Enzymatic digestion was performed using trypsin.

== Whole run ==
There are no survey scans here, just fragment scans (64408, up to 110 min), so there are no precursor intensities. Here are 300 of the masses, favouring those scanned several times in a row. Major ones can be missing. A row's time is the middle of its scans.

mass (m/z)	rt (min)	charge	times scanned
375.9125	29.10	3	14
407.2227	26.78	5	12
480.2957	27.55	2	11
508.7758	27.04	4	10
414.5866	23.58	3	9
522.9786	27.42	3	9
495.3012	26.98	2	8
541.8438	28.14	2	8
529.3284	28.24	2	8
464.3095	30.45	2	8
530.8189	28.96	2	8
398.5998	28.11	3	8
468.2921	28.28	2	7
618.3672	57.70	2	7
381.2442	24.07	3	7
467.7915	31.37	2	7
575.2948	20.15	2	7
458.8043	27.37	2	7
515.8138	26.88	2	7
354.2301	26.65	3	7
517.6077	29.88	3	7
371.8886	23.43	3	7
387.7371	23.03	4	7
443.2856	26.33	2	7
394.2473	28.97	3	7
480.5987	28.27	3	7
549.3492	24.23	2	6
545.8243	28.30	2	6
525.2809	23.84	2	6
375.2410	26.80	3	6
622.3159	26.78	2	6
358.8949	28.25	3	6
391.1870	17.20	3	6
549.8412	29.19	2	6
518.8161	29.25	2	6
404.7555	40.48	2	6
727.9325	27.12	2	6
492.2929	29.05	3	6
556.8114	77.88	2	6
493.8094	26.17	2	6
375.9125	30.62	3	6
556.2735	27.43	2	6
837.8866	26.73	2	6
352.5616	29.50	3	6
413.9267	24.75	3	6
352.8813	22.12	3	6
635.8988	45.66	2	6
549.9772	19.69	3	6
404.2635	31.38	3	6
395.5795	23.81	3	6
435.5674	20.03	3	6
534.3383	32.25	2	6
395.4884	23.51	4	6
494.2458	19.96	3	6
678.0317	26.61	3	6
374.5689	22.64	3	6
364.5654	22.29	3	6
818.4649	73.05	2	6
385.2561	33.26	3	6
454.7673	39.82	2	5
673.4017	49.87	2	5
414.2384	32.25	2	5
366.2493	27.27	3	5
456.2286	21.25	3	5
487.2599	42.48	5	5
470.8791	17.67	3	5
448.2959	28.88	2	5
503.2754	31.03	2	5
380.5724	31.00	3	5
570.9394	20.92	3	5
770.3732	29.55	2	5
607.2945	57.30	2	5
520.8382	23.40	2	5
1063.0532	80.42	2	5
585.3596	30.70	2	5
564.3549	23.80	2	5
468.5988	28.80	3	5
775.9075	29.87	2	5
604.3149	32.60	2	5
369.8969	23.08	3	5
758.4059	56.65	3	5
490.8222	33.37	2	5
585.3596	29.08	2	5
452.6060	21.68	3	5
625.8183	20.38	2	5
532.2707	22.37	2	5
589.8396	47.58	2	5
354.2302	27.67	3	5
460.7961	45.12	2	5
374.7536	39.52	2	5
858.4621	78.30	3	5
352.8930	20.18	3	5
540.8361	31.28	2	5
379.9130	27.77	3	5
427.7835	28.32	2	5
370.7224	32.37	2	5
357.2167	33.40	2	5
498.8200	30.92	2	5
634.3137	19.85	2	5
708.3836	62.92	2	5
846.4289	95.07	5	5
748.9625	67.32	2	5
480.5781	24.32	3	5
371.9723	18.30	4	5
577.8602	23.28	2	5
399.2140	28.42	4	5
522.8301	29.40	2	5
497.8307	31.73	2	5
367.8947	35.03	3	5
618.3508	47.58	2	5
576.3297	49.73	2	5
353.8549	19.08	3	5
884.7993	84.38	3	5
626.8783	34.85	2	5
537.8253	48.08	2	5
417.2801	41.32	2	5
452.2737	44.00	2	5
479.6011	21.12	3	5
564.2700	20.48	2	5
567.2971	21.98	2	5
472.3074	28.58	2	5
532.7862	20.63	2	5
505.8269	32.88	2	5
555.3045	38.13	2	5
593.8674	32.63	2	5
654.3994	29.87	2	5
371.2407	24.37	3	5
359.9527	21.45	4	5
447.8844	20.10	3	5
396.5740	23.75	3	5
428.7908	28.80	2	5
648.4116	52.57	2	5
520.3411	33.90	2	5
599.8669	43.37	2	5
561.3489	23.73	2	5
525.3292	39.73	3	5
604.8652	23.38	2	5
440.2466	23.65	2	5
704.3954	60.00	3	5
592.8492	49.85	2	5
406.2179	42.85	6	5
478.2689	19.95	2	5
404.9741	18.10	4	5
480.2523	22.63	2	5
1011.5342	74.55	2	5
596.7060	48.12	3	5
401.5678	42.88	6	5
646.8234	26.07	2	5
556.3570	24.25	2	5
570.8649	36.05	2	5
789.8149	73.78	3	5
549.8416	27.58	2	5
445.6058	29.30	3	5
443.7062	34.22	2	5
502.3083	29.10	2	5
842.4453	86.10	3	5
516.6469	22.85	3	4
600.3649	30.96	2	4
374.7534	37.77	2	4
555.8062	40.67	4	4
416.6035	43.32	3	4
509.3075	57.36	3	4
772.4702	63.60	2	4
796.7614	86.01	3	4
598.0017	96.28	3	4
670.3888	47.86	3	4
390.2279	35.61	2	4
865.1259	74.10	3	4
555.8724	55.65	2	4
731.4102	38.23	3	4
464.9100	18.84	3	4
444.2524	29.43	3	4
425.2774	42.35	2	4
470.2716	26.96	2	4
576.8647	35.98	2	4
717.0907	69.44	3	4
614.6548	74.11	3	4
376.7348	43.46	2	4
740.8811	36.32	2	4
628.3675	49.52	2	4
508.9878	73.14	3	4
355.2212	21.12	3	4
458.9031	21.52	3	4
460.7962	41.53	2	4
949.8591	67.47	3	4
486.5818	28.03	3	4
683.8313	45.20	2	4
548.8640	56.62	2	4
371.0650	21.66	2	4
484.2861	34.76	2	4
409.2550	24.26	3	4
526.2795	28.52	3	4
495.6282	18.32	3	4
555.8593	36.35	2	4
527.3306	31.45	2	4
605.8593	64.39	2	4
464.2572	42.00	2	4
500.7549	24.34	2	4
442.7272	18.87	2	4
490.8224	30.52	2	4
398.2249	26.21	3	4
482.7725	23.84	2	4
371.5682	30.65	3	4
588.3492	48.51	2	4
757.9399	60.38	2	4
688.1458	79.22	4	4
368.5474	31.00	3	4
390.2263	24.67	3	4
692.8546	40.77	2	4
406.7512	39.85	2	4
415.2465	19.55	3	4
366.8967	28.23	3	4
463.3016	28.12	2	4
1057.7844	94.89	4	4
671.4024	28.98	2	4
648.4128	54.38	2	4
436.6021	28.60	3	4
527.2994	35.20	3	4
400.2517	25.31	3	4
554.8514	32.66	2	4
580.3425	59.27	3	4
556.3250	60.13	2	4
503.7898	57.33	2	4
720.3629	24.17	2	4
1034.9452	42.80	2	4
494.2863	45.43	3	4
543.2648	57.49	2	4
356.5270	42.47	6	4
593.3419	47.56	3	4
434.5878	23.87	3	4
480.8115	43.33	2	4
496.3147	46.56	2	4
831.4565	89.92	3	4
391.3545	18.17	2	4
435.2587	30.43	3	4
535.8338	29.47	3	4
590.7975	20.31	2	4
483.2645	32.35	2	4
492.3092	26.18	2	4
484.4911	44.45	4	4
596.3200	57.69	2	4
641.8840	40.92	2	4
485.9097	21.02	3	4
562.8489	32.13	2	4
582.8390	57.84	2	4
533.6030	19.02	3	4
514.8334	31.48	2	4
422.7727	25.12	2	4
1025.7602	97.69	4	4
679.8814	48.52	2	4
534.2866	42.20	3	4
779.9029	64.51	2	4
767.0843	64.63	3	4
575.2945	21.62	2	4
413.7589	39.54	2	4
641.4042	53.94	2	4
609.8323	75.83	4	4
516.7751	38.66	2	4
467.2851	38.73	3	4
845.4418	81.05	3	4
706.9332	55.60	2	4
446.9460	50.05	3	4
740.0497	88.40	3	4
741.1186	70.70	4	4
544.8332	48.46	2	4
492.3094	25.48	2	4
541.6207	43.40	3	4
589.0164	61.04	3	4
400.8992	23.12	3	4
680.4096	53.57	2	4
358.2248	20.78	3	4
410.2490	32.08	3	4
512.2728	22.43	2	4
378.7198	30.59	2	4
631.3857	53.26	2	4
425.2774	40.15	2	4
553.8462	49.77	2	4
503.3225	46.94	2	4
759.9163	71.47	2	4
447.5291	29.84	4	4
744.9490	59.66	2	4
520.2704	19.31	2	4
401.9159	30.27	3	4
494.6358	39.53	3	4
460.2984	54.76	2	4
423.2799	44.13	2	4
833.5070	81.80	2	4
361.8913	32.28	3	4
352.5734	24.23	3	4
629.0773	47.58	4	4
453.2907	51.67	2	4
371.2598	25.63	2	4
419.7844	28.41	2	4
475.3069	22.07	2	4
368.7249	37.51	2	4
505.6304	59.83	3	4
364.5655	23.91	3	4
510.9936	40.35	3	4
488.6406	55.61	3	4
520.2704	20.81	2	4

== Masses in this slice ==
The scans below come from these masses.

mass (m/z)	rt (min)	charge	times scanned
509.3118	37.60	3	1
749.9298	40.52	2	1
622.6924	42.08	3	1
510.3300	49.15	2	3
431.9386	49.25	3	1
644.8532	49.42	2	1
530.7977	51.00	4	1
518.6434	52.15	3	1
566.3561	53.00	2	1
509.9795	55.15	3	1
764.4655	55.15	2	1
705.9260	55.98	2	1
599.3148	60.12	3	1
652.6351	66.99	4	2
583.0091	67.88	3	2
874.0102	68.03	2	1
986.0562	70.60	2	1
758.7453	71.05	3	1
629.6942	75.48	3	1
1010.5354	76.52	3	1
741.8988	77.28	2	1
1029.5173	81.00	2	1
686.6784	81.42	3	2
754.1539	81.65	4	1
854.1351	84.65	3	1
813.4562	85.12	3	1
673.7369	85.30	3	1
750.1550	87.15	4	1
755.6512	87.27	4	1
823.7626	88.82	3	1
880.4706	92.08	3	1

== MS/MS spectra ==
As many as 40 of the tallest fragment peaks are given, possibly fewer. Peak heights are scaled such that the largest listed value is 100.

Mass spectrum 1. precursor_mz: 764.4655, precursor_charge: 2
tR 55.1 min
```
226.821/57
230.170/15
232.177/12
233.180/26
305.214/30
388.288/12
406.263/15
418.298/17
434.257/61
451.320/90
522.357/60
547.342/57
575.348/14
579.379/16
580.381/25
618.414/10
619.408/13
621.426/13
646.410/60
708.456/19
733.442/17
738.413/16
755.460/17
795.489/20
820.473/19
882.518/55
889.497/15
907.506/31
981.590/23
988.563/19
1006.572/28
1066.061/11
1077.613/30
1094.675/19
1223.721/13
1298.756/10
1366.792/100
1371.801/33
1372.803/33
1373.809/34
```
Interpreted peaks: 305.21 [intact tag] | 406.26 [a_1+] | 434.26 [b_1+] | 451.32 [y_1+] | 522.36 [y_2+] | 547.34 [b_2+] | 618.41 [a_3+] | 621.43 [y_3+] | 646.41 [b_3+] | 708.46 [y_4+] | 733.44 [b_4+] | 755.46 [prec-H2O++] | 795.49 [y_5+] | 820.47 [b_5+] | 882.52 [y_6+] | 889.50 [b_6-H2O+] | 907.51 [b_6+] | 981.59 [y_7+] | 988.56 [b_7-H2O+] | 1006.57 [b_7+] | 1077.61 [b_8+] | 1094.68 [y_8+]
First choice: [+304.2071]-ELVSSSVAK[+304.2071]
ID confidence: high

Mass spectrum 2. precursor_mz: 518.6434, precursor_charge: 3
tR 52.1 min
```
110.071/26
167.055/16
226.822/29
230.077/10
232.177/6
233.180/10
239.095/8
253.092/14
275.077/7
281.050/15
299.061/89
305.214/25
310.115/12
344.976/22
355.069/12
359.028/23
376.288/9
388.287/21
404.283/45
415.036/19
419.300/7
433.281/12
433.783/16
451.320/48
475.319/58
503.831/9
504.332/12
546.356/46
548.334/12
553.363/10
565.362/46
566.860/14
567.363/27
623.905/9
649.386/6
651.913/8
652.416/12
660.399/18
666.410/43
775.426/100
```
Interpreted peaks: 230.08 [ND internal] | 305.21 [intact tag] | 376.29 [a_1+] | 404.28 [b_1+] | 451.32 [y_1+] | 475.32 [b_2+] | 546.36 [b_3+] | 548.33 [y_2-NH3+] | 565.36 [y_2+] | 649.39 [y_3-NH3+] | 660.40 [b_4+] | 666.41 [y_3+] | 775.43 [b_5+]
First choice: [+304.2071]-VAANDLTNK[+304.2071]
ID confidence: high

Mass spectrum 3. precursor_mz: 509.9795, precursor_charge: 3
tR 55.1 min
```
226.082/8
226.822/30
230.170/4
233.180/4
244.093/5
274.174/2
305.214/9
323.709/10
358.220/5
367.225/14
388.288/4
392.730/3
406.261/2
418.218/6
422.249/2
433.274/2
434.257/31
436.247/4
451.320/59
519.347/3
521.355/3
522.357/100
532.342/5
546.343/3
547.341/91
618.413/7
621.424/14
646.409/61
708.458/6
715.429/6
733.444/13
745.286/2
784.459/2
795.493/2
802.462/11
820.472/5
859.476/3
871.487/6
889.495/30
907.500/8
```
Same neutral mass as scan 1, in a different charge state and at about the same time. The peaks in common include scan 1's b_4+, b_5+, b_6+, y_1+, y_2+, y_3+, y_4+ and y_5+.
Interpreted peaks: 305.21 [intact tag] | 406.26 [a_1+] | 434.26 [b_1+] | 451.32 [y_1+] | 519.35 [a_2+] | 522.36 [y_2+] | 547.34 [b_2+] | 618.41 [a_3+] | 621.42 [y_3+] | 646.41 [b_3+] | 708.46 [y_4+] | 715.43 [b_4-H2O+] | 733.44 [b_4+] | 795.49 [y_5+] | 802.46 [b_5-H2O+] | 820.47 [b_5+] | 889.50 [b_6-H2O+] | 907.50 [b_6+]
First choice: [+304.2071]-ELVSSSVAK[+304.2071]
ID confidence: high

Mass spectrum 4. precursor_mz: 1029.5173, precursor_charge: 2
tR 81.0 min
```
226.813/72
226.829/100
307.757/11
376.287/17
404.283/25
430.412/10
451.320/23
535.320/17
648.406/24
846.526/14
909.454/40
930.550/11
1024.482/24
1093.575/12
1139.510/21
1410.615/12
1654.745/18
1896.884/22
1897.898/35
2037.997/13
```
Interpreted peaks: 376.29 [a_1+] | 404.28 [b_1+] | 535.32 [b_2+] | 648.41 [b_3+] | 909.45 [y_7+] | 1024.48 [y_8+] | 1139.51 [y_9+] | 1410.62 [y_12+] | 1654.75 [y_14+]
First choice: [+304.2071]-VMIVGDDDQSIYGWR
ID confidence: fairly high

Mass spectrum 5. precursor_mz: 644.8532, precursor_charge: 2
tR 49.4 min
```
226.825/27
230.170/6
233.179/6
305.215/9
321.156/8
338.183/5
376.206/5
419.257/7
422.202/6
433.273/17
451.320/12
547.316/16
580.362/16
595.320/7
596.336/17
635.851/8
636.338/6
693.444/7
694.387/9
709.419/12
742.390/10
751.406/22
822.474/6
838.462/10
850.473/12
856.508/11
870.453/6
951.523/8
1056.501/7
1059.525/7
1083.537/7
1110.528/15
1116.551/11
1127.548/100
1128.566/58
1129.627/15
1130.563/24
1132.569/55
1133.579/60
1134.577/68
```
Interpreted peaks: 305.22 [intact tag] | 321.16 [y_2-NH3+] | 338.18 [y_2+] | 419.26 [b_1+] | 422.20 [y_3-NH3+] | 547.32 [b_2+] | 595.32 [y_5+] | 635.85 [prec-H2O++] | 636.34 [prec-NH3++] | 694.39 [b_3+] | 742.39 [y_6+] | 751.41 [b_4+] | 850.47 [b_5+] | 870.45 [y_7+] | 951.52 [b_6+]
First choice: [+304.2071]-NQFGVTYR
ID confidence: high

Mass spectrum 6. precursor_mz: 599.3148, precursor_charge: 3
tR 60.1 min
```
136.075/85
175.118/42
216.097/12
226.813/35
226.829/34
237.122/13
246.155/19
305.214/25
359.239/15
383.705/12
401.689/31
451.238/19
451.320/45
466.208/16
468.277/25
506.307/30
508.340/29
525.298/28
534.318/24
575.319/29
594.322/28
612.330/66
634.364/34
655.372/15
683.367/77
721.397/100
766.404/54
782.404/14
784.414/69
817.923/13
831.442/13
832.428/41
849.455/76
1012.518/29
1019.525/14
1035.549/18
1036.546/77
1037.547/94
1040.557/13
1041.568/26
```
Interpreted peaks: 136.08 [immonium Y] | 175.12 [y_1+] | 216.10 [QS internal] | 246.16 [y_2+] | 305.21 [intact tag] | 359.24 [y_3+] | 468.28 [b_1+] | 506.31 [y_4+] | 525.30 [b_2+] | 594.32 [b_3-H2O+] | 612.33 [b_3+] | 634.36 [y_5+] | 655.37 [a_4+] | 683.37 [b_4+] | 721.40 [y_6+] | 766.40 [b_5-H2O+] | 784.41 [b_5+] | 831.44 [y_7-H2O+] | 832.43 [y_7-NH3+] | 849.46 [y_7+] | 1012.52 [y_8+]
First choice: [+304.2071]-YGSATYQSQFLAR
ID confidence: high

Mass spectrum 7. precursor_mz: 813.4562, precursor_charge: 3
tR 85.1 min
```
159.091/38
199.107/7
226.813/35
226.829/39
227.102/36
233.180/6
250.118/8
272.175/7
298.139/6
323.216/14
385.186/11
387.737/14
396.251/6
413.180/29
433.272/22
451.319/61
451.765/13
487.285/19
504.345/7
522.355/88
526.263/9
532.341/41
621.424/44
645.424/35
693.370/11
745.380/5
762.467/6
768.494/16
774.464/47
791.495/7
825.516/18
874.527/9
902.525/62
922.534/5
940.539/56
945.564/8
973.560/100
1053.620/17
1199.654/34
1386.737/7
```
Interpreted peaks: 159.09 [immonium W] | 199.11 [PE-CO internal] | 227.10 [PE internal] | 298.14 [APE internal] | 413.18 [PEW internal] | 433.27 [b_1+] | 451.32 [y_1+] | 504.35 [a_2+] | 522.36 [y_2+] | 526.26 [PEWL internal] | 532.34 [b_2+] | 621.42 [y_3+] | 645.42 [b_3+] | 768.49 [y_4+] | 774.46 [b_4+] | 825.52 [y_5+] | 874.53 [a_5+] | 902.53 [b_5+] | 940.54 [y_6+] | 945.56 [a_6+] | 973.56 [b_6+] | 1053.62 [y_7+] | 1199.65 [b_8+]
First choice: [+304.2071]-QVLEQAPEWLN[+0.9840]GFVAK[+304.2071]
ID confidence: high

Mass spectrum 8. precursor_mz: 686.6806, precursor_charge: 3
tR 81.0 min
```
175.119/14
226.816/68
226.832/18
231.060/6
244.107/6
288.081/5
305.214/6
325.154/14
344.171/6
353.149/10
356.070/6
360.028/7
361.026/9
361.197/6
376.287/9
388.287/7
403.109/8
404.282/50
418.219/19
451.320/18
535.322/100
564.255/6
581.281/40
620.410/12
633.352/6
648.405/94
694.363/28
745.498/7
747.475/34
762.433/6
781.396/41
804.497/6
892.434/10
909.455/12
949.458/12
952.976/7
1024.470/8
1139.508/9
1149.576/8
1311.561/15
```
The same neutral mass as scan 4, at another charge and at about the same time. Recurring here: that scan's b_1+, b_2+, b_3+, y_7+ and y_9+.
Interpreted peaks: 175.12 [y_1+] | 231.06 [DD internal] | 244.11 [GW internal] | 288.08 [GDD internal] | 305.21 [intact tag] | 344.17 [y_2-NH3+] | 361.20 [y_2+] | 376.29 [a_1+] | 403.11 [GDDD internal] | 404.28 [b_1+] | 418.22 [y_3+] | 535.32 [b_2+] | 564.26 [y_4-NH3+] | 581.28 [y_4+] | 620.41 [a_3+] | 648.41 [b_3+] | 694.36 [y_5+] | 747.48 [b_4+] | 781.40 [y_6+] | 804.50 [b_5+] | 892.43 [y_7-NH3+] | 909.46 [y_7+] | 1139.51 [y_9+] | 1149.58 [b_8+] | 1311.56 [y_11+]
First choice: [+304.2071]-VMIVGDDDQSIYGWR
ID confidence: high

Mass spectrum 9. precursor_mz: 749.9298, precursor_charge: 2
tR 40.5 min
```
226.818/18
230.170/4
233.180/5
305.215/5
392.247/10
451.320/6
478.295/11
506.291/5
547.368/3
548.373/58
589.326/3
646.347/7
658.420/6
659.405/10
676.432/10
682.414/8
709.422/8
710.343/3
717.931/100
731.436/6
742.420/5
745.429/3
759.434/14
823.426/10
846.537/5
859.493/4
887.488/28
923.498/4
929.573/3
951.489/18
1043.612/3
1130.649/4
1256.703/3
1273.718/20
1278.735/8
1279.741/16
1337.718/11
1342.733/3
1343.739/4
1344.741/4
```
Interpreted peaks: 305.22 [intact tag] | 392.25 [b_1+] | 451.32 [y_1+] | 478.30 [a_2+] | 506.29 [b_2+] | 548.37 [y_2+] | 589.33 [b_3-CH4SO+] | 646.35 [b_4-CH4SO+] | 658.42 [y_3-H2O+] | 659.41 [y_3-NH3+] | 676.43 [y_3+] | 710.34 [b_4+] | 717.93 [prec-CH4SO++] | 759.43 [b_5-CH4SO+] | 823.43 [b_5+] | 846.54 [y_5+] | 887.49 [b_6-CH4SO+] | 923.50 [a_6+] | 929.57 [y_6-CH4SO+] | 951.49 [b_6+] | 1043.61 [y_7-CH4SO+]
First choice: [+304.2071]-SNM[+15.9949]GIQPK[+304.2071]
ID confidence: high

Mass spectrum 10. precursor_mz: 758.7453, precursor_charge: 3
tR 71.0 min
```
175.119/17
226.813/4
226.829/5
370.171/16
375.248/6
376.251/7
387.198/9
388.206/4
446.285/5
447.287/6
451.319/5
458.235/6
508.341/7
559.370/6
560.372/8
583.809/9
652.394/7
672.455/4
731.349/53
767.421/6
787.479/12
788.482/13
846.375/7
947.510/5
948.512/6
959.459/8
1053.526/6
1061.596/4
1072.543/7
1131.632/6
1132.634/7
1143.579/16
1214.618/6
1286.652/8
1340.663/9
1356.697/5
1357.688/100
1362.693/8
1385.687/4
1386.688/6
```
Interpreted peaks: 451.32 [y_1+] | 508.34 [y_2+] | 652.39 [y_4+] | 767.42 [y_5+] | 1053.53 [b_8+]
First choice: [+304.2071]-NFGTSAGNLVELDGSGK[+304.2071]
ID confidence: fairly high

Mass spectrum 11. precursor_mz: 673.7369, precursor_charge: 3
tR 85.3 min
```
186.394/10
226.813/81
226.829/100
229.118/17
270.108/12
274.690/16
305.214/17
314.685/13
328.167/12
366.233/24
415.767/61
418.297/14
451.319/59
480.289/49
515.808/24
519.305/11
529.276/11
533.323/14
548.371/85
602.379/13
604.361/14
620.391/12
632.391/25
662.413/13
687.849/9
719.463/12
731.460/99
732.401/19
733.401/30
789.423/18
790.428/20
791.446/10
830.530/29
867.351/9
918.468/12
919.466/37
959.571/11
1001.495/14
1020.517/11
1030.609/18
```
Interpreted peaks: 274.69 [y_2++] | 305.21 [intact tag] | 451.32 [y_1+] | 519.31 [b_2+] | 548.37 [y_2+] | 632.39 [b_3+] | 662.41 [y_3+] | 731.46 [b_4+] | 830.53 [b_5+] | 959.57 [b_6+] | 1030.61 [b_7+]
First choice: [+304.2071]-VDIVVEAVVENPK[+304.2071]
ID confidence: high

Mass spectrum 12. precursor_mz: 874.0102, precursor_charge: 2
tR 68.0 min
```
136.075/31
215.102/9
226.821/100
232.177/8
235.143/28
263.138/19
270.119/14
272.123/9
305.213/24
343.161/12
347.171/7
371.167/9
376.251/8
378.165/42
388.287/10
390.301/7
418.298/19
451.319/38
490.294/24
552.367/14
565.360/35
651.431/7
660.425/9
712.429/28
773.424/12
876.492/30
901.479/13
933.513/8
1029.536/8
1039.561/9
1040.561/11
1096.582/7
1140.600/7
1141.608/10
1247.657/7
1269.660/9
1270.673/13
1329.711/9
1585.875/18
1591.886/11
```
Interpreted peaks: 136.08 [immonium Y] | 305.21 [intact tag] | 390.30 [a_1+] | 418.30 [b_1+] | 451.32 [y_1+] | 552.37 [y_2+] | 651.43 [y_3+] | 660.43 [b_3+] | 876.49 [b_5+] | 933.51 [b_6+] | 1096.58 [b_7+] | 1329.71 [y_9+]
First choice: [+304.2071]-ILESEGYVTK[+304.2071]
ID confidence: high

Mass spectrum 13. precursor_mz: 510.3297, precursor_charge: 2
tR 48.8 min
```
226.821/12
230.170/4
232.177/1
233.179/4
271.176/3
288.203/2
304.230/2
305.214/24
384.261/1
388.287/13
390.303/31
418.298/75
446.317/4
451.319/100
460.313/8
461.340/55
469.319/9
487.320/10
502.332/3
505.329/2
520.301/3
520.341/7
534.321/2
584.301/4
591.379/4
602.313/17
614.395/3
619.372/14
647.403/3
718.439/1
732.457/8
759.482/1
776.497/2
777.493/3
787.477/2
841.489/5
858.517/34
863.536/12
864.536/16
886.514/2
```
Interpreted peaks: 271.18 [y_2-NH3+] | 288.20 [y_2+] | 305.21 [intact tag] | 384.26 [y_3-NH3+] | 520.30 [b_3+] | 591.38 [a_4+] | 614.40 [y_6+] | 619.37 [b_4+] | 732.46 [b_5+]
First choice: [+304.2071]-TGGVILR
ID confidence: fairly high

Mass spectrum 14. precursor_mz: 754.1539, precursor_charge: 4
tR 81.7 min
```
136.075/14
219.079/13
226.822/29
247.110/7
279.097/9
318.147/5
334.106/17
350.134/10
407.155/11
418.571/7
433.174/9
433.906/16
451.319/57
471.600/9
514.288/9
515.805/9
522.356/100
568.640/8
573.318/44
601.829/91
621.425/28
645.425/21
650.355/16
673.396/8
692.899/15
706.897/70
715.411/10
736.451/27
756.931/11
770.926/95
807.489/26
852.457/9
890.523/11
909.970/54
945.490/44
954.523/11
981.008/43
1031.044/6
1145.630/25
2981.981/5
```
Interpreted peaks: 136.08 [immonium Y] | 219.08 [M[+15.9949]A internal] | 247.11 [VM[+15.9949] internal] | 279.10 [YD internal] | 318.15 [AVM[+15.9949] internal] | 334.11 [M[+15.9949]AD internal] | 350.13 [YDA internal] | 407.16 [QYD internal] | 433.17 [VM[+15.9949]AD internal] | 451.32 [y_1+] | 515.81 [b_6++] | 522.36 [y_2+] | 573.32 [b_7++] | 601.83 [b_8++] | 621.43 [y_3+] | 650.36 [b_9++] | 673.40 [b_3+] | 706.90 [b_10++] | 736.45 [y_4+] | 770.93 [b_11++] | 807.49 [y_5+] | 852.46 [b_12++] | 890.52 [y_6-CH4SO+] | 909.97 [b_13++] | 945.49 [b_14++] | 954.52 [y_6+] | 981.01 [b_15++] | 1145.63 [b_7+]
First choice: [+304.2071]-RPDLMIDGPLQYDAAVM[+15.9949]ADVAK[+304.2071]
ID confidence: high

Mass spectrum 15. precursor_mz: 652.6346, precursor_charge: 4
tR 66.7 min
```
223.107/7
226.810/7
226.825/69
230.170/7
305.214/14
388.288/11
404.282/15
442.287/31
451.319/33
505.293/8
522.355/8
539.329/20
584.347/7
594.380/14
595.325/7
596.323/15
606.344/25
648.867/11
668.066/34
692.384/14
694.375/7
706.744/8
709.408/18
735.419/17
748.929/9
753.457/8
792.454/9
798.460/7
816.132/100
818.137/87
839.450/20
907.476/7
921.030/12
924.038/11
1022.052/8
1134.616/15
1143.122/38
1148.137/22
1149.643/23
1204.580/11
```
Interpreted peaks: 305.21 [intact tag] | 404.28 [b_1+] | 442.29 [y_4++] | 584.35 [b_5++] | 606.34 [b_3+] | 648.87 [b_6++] | 668.07 [y_11+++] | 692.38 [b_7++] | 735.42 [y_13+++] | 748.93 [b_8++] | 753.46 [y_3-NH3+] | 798.46 [b_9++]
First choice: [+304.2071]-VSN[+0.9840]K[+304.2071]EESLVEIYK[+304.2071]R
ID confidence: high

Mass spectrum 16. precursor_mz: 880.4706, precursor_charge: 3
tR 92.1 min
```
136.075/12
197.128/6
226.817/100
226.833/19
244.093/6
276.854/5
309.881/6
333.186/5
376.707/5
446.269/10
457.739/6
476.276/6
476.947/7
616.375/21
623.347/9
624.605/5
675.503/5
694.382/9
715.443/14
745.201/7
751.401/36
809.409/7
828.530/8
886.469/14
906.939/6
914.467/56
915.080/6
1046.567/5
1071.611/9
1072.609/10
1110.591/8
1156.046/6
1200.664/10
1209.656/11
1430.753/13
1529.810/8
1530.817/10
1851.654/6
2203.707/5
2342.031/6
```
Interpreted peaks: 136.08 [immonium Y] | 197.13 [PV internal] | 244.09 [EN internal] | 333.19 [y_3+] | 446.27 [y_4+] | 476.28 [b_2+] | 616.38 [y_6+] | 623.35 [b_3+] | 694.38 [b_4+] | 715.44 [y_7+] | 751.40 [b_5+] | 828.53 [y_8+] | 886.47 [a_6+] | 914.47 [b_6+] | 1071.61 [y_10+] | 1072.61 [y_10+ 13C] | 1110.59 [b_8+] | 1200.66 [y_11+] | 1209.66 [b_9+] | 1430.75 [y_13+] | 1529.81 [y_14+] | 1530.82 [y_14+ 13C]
First choice: [+304.2071]-NGFAGYPVVTEENELVGIITGR
ID confidence: high

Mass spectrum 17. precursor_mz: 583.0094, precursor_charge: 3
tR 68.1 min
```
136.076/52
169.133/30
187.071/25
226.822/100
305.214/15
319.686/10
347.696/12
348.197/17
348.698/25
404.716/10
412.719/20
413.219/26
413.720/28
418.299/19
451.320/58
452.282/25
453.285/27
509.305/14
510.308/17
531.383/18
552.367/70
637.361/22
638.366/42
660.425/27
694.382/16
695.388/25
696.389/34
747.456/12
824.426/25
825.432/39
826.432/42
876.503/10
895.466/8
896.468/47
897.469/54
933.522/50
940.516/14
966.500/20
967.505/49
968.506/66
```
The same neutral mass as scan 12, in a different charge state and at about the same time. The peaks in common include scan 12's b_1+, b_3+, b_5+, b_6+, y_1+ and y_2+.
Interpreted peaks: 136.08 [immonium Y] | 305.21 [intact tag] | 418.30 [b_1+] | 451.32 [y_1+] | 531.38 [b_2+] | 552.37 [y_2+] | 660.43 [b_3+] | 747.46 [b_4+] | 876.50 [b_5+] | 933.52 [b_6+]
First choice: [+304.2071]-ILESEGYVTK[+304.2071]
ID confidence: high

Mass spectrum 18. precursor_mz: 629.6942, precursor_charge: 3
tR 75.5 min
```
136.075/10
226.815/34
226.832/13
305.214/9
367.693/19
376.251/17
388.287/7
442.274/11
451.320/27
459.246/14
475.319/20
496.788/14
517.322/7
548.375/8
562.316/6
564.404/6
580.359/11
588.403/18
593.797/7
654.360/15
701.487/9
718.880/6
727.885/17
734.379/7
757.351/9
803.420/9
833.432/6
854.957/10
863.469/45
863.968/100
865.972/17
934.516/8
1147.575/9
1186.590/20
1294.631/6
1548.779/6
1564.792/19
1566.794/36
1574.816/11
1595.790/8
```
Interpreted peaks: 305.21 [intact tag] | 376.25 [b_1+] | 451.32 [y_1+] | 459.25 [y_5++] | 475.32 [b_2+] | 580.36 [y_2+] | 588.40 [b_3+] | 593.80 [y_8++] | 701.49 [b_4+] | 1186.59 [y_8+]
First choice: [+304.2071]-AVLLPGDLSDEK[+304.2071] and a sodium ion in place of a proton (+21.982 Da), position not fixed by the fragments
ID confidence: fairly high

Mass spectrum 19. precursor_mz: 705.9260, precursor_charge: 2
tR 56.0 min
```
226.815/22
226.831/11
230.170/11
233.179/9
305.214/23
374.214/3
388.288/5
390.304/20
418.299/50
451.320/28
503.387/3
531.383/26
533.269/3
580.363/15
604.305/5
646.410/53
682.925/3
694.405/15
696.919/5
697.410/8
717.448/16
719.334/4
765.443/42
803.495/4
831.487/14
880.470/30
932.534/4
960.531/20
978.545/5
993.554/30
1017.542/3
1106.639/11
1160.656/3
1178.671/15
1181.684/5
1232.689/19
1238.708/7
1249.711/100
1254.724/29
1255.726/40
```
Interpreted peaks: 305.21 [intact tag] | 390.30 [a_1+] | 418.30 [b_1+] | 451.32 [y_1+] | 503.39 [a_2+] | 531.38 [b_2+] | 580.36 [y_2+] | 646.41 [b_3+] | 694.41 [y_3+] | 696.92 [prec-H2O++] | 697.41 [prec-NH3++] | 717.45 [b_4+] | 765.44 [y_4+] | 803.50 [a_5+] | 831.49 [b_5+] | 880.47 [y_5+] | 932.53 [a_6+] | 960.53 [b_6+] | 993.55 [y_6+]
First choice: [+304.2071]-LIDANEK[+304.2071]
ID confidence: high

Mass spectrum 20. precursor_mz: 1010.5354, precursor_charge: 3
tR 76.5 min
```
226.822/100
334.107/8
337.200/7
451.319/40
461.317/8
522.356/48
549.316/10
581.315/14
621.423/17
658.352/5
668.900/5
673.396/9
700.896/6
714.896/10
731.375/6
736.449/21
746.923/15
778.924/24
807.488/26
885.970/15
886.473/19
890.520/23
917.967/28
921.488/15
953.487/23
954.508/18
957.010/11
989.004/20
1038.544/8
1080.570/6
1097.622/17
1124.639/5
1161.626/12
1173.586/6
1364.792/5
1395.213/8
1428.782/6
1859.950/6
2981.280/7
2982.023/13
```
Relative to scan 14, this peptide measures about 16.00 Da heavier. Shared peaks include scan 14's b_3+, y_1+, y_2+, y_3+, y_4+ and y_5+. Shifted by that mass, divided by the ion's charge: that scan's b_7+ to 1161.63, b_7++ to 581.32, b_9++ to 658.35, b_10++ to 714.90, b_11++ to 778.92.
Interpreted peaks: 334.11 [M[+15.9949]AD internal] | 337.20 [b_3++] | 451.32 [y_1+] | 461.32 [b_1+] | 522.36 [y_2+] | 581.32 [b_7++] | 621.42 [y_3+] | 658.35 [b_9++] | 673.40 [b_3+] | 714.90 [b_10++] | 736.45 [y_4+] | 778.92 [b_11++] | 807.49 [y_5+] | 890.52 [y_6-CH4SO+] | 917.97 [b_13++] | 953.49 [b_14++] | 989.00 [b_15++] | 1038.54 [b_16++] | 1097.62 [b_7-CH4SO+] | 1124.64 [y_8+] | 1161.63 [b_7+] | 1364.79 [b_10-CH4SO+] | 1428.78 [b_10+]
First choice: [+304.2071]-RPDLM[+15.9949]IDGPLQYDAAVM[+15.9949]ADVAK[+304.2071]
ID confidence: high

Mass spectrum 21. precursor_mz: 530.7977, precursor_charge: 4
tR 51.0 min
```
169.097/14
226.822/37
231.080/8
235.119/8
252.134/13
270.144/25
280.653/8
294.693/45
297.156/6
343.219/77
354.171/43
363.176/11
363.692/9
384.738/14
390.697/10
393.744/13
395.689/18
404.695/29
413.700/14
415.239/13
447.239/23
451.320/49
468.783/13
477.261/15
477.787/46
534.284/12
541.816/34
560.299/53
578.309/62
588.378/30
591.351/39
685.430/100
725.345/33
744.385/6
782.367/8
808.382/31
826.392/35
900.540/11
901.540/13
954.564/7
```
Interpreted peaks: 169.10 [AP internal] | 235.12 [PH internal] | 252.13 [PAT-H2O internal] | 270.14 [PAT internal] | 294.69 [y_2++] | 297.16 [GAPA internal] | 343.22 [y_3++] | 384.74 [y_4-H2O++] | 393.74 [y_4++] | 451.32 [y_1+] | 468.78 [y_6-H2O++] | 477.26 [b_2+] | 477.79 [y_6++] | 541.82 [y_8++] | 560.30 [b_3-H2O+] | 578.31 [b_3+] | 588.38 [y_2+] | 591.35 [y_9++] | 685.43 [y_3+] | 725.35 [b_4+] | 808.38 [b_5-H2O+] | 826.39 [b_5+] | 954.56 [y_6+]
First choice: [+304.2071]-DGTM[+15.9949]TLVGAPATPHK[+304.2071]
ID confidence: high

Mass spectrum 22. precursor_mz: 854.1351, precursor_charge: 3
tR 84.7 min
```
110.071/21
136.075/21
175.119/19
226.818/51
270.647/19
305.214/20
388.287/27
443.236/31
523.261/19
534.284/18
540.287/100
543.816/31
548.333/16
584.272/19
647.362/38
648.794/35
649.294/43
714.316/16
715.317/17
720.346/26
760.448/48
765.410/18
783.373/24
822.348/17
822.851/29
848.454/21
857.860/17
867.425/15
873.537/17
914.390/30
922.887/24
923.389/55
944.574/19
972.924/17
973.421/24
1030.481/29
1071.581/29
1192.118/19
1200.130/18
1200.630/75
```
Interpreted peaks: 175.12 [y_1+] | 305.21 [intact tag] | 534.28 [b_2+] | 543.82 [y_9++] | 647.36 [b_3+] | 760.45 [b_4+] | 848.45 [prec-NH3+++] | 873.54 [b_5+] | 944.57 [b_6+]
First choice: [+304.2071]-DNLLLASPGSSDEALSEILRR
ID confidence: fairly high

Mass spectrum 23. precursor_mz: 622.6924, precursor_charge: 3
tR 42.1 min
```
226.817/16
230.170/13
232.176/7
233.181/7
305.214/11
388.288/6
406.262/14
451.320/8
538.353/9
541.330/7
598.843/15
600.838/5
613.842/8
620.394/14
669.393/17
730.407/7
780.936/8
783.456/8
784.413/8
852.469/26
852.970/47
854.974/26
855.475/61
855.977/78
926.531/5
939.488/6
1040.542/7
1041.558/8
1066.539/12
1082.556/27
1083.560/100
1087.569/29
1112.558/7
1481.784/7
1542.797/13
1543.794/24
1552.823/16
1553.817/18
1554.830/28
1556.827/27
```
Interpreted peaks: 305.21 [intact tag] | 406.26 [b_1+] | 451.32 [y_1+] | 538.35 [y_2+] | 541.33 [b_5++] | 598.84 [b_6++] | 669.39 [y_3+] | 730.41 [y_8++] | 784.41 [y_4+]
First choice: [+304.2071]-TGGK[+304.2071]EDMSK[+304.2071] picked at isotope +1
ID confidence: low
Next best: [+304.2071]-TGAK[+304.2071]DDMSK[+304.2071] picked at isotope +1, very low
Another sequence also explains some of the peaks.

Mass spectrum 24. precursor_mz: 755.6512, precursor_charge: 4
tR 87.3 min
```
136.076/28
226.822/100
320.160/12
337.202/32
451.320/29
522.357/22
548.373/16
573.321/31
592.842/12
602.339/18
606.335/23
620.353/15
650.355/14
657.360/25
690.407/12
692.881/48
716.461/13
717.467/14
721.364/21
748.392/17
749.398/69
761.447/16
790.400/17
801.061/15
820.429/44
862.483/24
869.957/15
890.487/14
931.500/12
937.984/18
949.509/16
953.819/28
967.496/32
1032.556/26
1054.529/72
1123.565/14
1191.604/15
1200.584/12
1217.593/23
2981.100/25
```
Interpreted peaks: 136.08 [immonium Y] | 337.20 [b_3++] | 451.32 [y_1+] | 522.36 [y_2+] | 573.32 [b_7++] | 650.36 [b_9++] | 937.98 [y_15++]
First choice: [+304.2071]-RPDLMIDGPLQYDAAVMADVAK[+304.2071] with a sodium ion in place of a proton (+21.982 Da) (unlocalised)
ID confidence: low

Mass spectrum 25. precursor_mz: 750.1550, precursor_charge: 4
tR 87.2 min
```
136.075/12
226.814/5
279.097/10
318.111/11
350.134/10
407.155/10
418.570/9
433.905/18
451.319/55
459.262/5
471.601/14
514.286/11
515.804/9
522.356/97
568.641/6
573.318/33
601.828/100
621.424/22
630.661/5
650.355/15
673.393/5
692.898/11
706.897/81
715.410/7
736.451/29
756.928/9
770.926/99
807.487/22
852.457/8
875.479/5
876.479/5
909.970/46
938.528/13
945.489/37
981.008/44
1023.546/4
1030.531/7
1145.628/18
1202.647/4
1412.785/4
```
Against scan 14, the neutral mass is about 16.00 Da lighter. Recurring here: scan 14's b_13++, b_14++, b_15++, y_1+, y_2+, y_3+, y_4+ and y_5+. Shifted by that mass: scan 14's y_6+ to 938.53.
Interpreted peaks: 136.08 [immonium Y] | 279.10 [YD internal] | 318.11 [MAD internal] | 350.13 [YDA internal] | 407.16 [QYD internal] | 451.32 [y_1+] | 459.26 [b_5++] | 515.80 [b_6++] | 522.36 [y_2+] | 573.32 [b_7++] | 601.83 [b_8++] | 621.42 [y_3+] | 650.36 [b_9++] | 673.39 [b_3+] | 706.90 [b_10++] | 736.45 [y_4+] | 770.93 [b_11++] | 807.49 [y_5+] | 852.46 [b_12++] | 909.97 [b_13++] | 938.53 [y_6+] | 945.49 [b_14++] | 981.01 [b_15++] | 1145.63 [b_7+] | 1202.65 [b_8+] | 1412.79 [b_10+]
First choice: [+304.2071]-RPDLMIDGPLQYDAAVMADVAK[+304.2071]
ID confidence: high

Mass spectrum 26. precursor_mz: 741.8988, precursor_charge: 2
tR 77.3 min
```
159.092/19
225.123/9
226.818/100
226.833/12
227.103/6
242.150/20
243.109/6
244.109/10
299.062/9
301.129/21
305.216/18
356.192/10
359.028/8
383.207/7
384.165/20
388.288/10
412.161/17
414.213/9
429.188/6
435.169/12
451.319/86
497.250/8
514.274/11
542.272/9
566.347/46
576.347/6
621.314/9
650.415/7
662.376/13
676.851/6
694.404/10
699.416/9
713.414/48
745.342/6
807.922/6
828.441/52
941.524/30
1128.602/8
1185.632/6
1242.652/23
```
Interpreted peaks: 159.09 [immonium W] | 225.12 [b_2-NH3+] | 242.15 [b_2+] | 243.11 [QGG internal] | 244.11 [GW internal] | 301.13 [GGW internal] | 305.22 [intact tag] | 356.19 [b_4+] | 414.21 [GGWL internal] | 429.19 [QGGW internal] | 451.32 [y_1+] | 514.27 [a_5+] | 542.27 [b_5+] | 566.35 [y_2+] | 713.41 [y_3+] | 828.44 [y_4+] | 941.52 [y_5+]
First choice: IQGGWLDFDK[+304.2071]
ID confidence: high

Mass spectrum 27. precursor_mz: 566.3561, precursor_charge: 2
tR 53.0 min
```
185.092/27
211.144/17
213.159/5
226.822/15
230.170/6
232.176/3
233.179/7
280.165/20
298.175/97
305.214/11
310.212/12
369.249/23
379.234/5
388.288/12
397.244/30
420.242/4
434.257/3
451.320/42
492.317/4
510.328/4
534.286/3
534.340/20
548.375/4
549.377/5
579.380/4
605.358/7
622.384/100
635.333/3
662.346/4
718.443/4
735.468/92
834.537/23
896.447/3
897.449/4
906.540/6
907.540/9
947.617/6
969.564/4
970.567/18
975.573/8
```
Interpreted peaks: 185.09 [b_2+] | 211.14 [PL internal] | 213.16 [LV internal] | 280.17 [b_3-H2O+] | 298.18 [b_3+] | 305.21 [intact tag] | 310.21 [PLV internal] | 369.25 [a_4+] | 379.23 [b_4-H2O+] | 397.24 [b_4+] | 451.32 [y_1+] | 492.32 [b_5-H2O+] | 510.33 [b_5+] | 605.36 [y_3-NH3+] | 622.38 [y_3+] | 718.44 [y_4-NH3+] | 735.47 [y_4+] | 834.54 [y_5+] | 947.62 [y_6+]
First choice: SPLVLGNK[+304.2071]
ID confidence: high

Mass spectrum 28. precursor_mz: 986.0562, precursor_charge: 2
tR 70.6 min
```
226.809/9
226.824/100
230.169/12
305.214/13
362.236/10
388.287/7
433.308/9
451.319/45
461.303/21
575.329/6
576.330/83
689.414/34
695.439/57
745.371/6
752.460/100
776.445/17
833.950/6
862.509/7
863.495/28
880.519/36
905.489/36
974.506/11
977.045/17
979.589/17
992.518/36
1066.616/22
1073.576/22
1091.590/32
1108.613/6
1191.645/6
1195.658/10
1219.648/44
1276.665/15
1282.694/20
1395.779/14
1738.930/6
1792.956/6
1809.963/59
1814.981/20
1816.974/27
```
Interpreted peaks: 305.21 [intact tag] | 362.24 [b_1+] | 433.31 [a_2+] | 451.32 [y_1+] | 461.30 [b_2+] | 576.33 [b_3+] | 689.41 [b_4+] | 695.44 [y_3+] | 752.46 [y_4+] | 776.45 [b_5+] | 863.50 [y_5-NH3+] | 880.52 [y_5+] | 905.49 [b_6+] | 974.51 [b_7-H2O+] | 977.05 [prec-H2O++] | 979.59 [y_6+] | 992.52 [b_7+] | 1066.62 [y_7+] | 1073.58 [b_8-H2O+] | 1091.59 [b_8+] | 1191.65 [a_9+] | 1195.66 [y_8+] | 1219.65 [b_9+] | 1276.67 [b_10+] | 1282.69 [y_9+] | 1395.78 [y_10+]
First choice: [+304.2071]-GVDISESVQGPFK[+304.2071]
ID confidence: high

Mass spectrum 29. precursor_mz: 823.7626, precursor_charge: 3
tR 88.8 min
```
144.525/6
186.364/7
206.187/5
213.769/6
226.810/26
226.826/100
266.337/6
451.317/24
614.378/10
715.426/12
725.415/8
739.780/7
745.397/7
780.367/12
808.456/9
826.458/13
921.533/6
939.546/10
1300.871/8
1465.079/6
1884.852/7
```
Interpreted peaks: -
First choice: unassigned

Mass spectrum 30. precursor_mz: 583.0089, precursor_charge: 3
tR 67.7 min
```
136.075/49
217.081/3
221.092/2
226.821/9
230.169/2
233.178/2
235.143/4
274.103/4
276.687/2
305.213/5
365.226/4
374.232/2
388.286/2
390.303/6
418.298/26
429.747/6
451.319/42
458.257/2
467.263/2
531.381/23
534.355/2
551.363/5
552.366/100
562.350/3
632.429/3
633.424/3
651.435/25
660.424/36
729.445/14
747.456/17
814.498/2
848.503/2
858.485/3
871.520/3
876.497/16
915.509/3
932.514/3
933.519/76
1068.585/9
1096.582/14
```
Same neutral mass as scan 12, at another charge and at about the same time. The peaks in common include scan 12's b_1+, b_3+, b_5+, b_6+, b_7+, y_1+, y_2+ and y_3+.
Interpreted peaks: 136.08 [immonium Y] | 217.08 [ES internal] | 221.09 [GY internal] | 274.10 [SEG internal] | 276.69 [y_2++] | 305.21 [intact tag] | 390.30 [a_1+] | 418.30 [b_1+] | 451.32 [y_1+] | 531.38 [b_2+] | 534.36 [y_2-H2O+] | 552.37 [y_2+] | 632.43 [a_3+] | 633.42 [y_3-H2O+] | 651.44 [y_3+] | 660.42 [b_3+] | 729.45 [b_4-H2O+] | 747.46 [b_4+] | 814.50 [y_4+] | 848.50 [a_5+] | 858.49 [b_5-H2O+] | 871.52 [y_5+] | 876.50 [b_5+] | 915.51 [b_6-H2O+] | 933.52 [b_6+] | 1068.59 [a_7+] | 1096.58 [b_7+]
First choice: [+304.2071]-ILESEGYVTK[+304.2071]
ID confidence: high

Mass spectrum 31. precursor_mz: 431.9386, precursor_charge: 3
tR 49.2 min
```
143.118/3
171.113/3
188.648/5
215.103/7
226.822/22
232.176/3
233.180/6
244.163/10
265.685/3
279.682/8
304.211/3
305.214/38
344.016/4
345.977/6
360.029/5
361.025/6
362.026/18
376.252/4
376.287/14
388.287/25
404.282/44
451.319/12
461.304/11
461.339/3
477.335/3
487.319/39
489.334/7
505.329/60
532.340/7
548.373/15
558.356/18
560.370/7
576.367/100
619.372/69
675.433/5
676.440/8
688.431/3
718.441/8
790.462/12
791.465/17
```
Interpreted peaks: 305.21 [intact tag] | 376.25 [b_1+] | 451.32 [y_1+] | 461.34 [a_2+] | 489.33 [b_2+] | 548.37 [y_2+] | 560.37 [b_3+]
First choice: [+304.2071]-ALAGEPK[+304.2071]
ID confidence: low

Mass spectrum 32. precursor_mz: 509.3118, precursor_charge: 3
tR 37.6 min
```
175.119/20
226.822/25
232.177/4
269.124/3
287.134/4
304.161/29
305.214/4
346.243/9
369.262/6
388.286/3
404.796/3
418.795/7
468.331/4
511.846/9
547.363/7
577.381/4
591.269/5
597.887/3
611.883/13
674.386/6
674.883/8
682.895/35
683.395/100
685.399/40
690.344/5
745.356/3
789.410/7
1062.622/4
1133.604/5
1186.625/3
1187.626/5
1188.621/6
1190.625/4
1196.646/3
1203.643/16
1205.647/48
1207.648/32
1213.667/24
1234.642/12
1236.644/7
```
Interpreted peaks: 175.12 [y_1+] | 287.13 [y_2-NH3+] | 304.16 [y_2+] | 305.21 [intact tag] | 369.26 [b_1++] | 418.80 [b_2++] | 468.33 [b_3++] | 511.85 [b_4++] | 547.36 [b_5++] | 591.27 [y_5+] | 611.88 [b_6++] | 690.34 [y_6+] | 789.41 [y_7+]
First choice: [+304.2071]-K[+304.2071]VVSAEER
ID confidence: high

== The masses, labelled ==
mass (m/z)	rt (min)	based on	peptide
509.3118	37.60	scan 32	[+304.2071]-K[+304.2071]VVSAEER
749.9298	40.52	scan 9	[+304.2071]-SNM[+15.9949]GIQPK[+304.2071]
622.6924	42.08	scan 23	[+304.2071]-TGGK[+304.2071]EDMSK[+304.2071] picked at isotope +1 (uncertain)
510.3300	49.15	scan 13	[+304.2071]-TGGVILR
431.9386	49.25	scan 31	[+304.2071]-ALAGEPK[+304.2071] (uncertain)
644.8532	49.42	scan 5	[+304.2071]-NQFGVTYR
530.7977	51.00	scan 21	[+304.2071]-DGTM[+15.9949]TLVGAPATPHK[+304.2071]
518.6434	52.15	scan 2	[+304.2071]-VAANDLTNK[+304.2071]
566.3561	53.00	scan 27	SPLVLGNK[+304.2071]
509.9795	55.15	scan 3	[+304.2071]-ELVSSSVAK[+304.2071]
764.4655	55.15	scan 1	[+304.2071]-ELVSSSVAK[+304.2071]
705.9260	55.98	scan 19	[+304.2071]-LIDANEK[+304.2071]
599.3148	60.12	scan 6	[+304.2071]-YGSATYQSQFLAR
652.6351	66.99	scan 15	[+304.2071]-VSN[+0.9840]K[+304.2071]EESLVEIYK[+304.2071]R
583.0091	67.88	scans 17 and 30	[+304.2071]-ILESEGYVTK[+304.2071]
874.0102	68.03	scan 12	[+304.2071]-ILESEGYVTK[+304.2071]
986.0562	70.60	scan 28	[+304.2071]-GVDISESVQGPFK[+304.2071]
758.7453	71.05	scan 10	[+304.2071]-NFGTSAGNLVELDGSGK[+304.2071]
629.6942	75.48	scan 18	[+304.2071]-AVLLPGDLSDEK[+304.2071] with a sodium ion in place of a proton (+21.982 Da) (unlocalised)
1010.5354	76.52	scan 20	[+304.2071]-RPDLM[+15.9949]IDGPLQYDAAVM[+15.9949]ADVAK[+304.2071]
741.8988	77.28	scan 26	IQGGWLDFDK[+304.2071]
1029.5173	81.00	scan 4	[+304.2071]-VMIVGDDDQSIYGWR
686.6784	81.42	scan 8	[+304.2071]-VMIVGDDDQSIYGWR
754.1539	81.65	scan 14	[+304.2071]-RPDLMIDGPLQYDAAVM[+15.9949]ADVAK[+304.2071]
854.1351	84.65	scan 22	[+304.2071]-DNLLLASPGSSDEALSEILRR
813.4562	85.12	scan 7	[+304.2071]-QVLEQAPEWLN[+0.9840]GFVAK[+304.2071]
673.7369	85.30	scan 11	[+304.2071]-VDIVVEAVVENPK[+304.2071]
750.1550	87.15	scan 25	[+304.2071]-RPDLMIDGPLQYDAAVMADVAK[+304.2071]
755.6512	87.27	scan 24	[+304.2071]-RPDLMIDGPLQYDAAVMADVAK[+304.2071] and a sodium ion in place of a proton (+21.982 Da), position not fixed by the fragments (only a guess)
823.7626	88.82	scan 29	unlabelled
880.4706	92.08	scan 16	[+304.2071]-NGFAGYPVVTEENELVGIITGR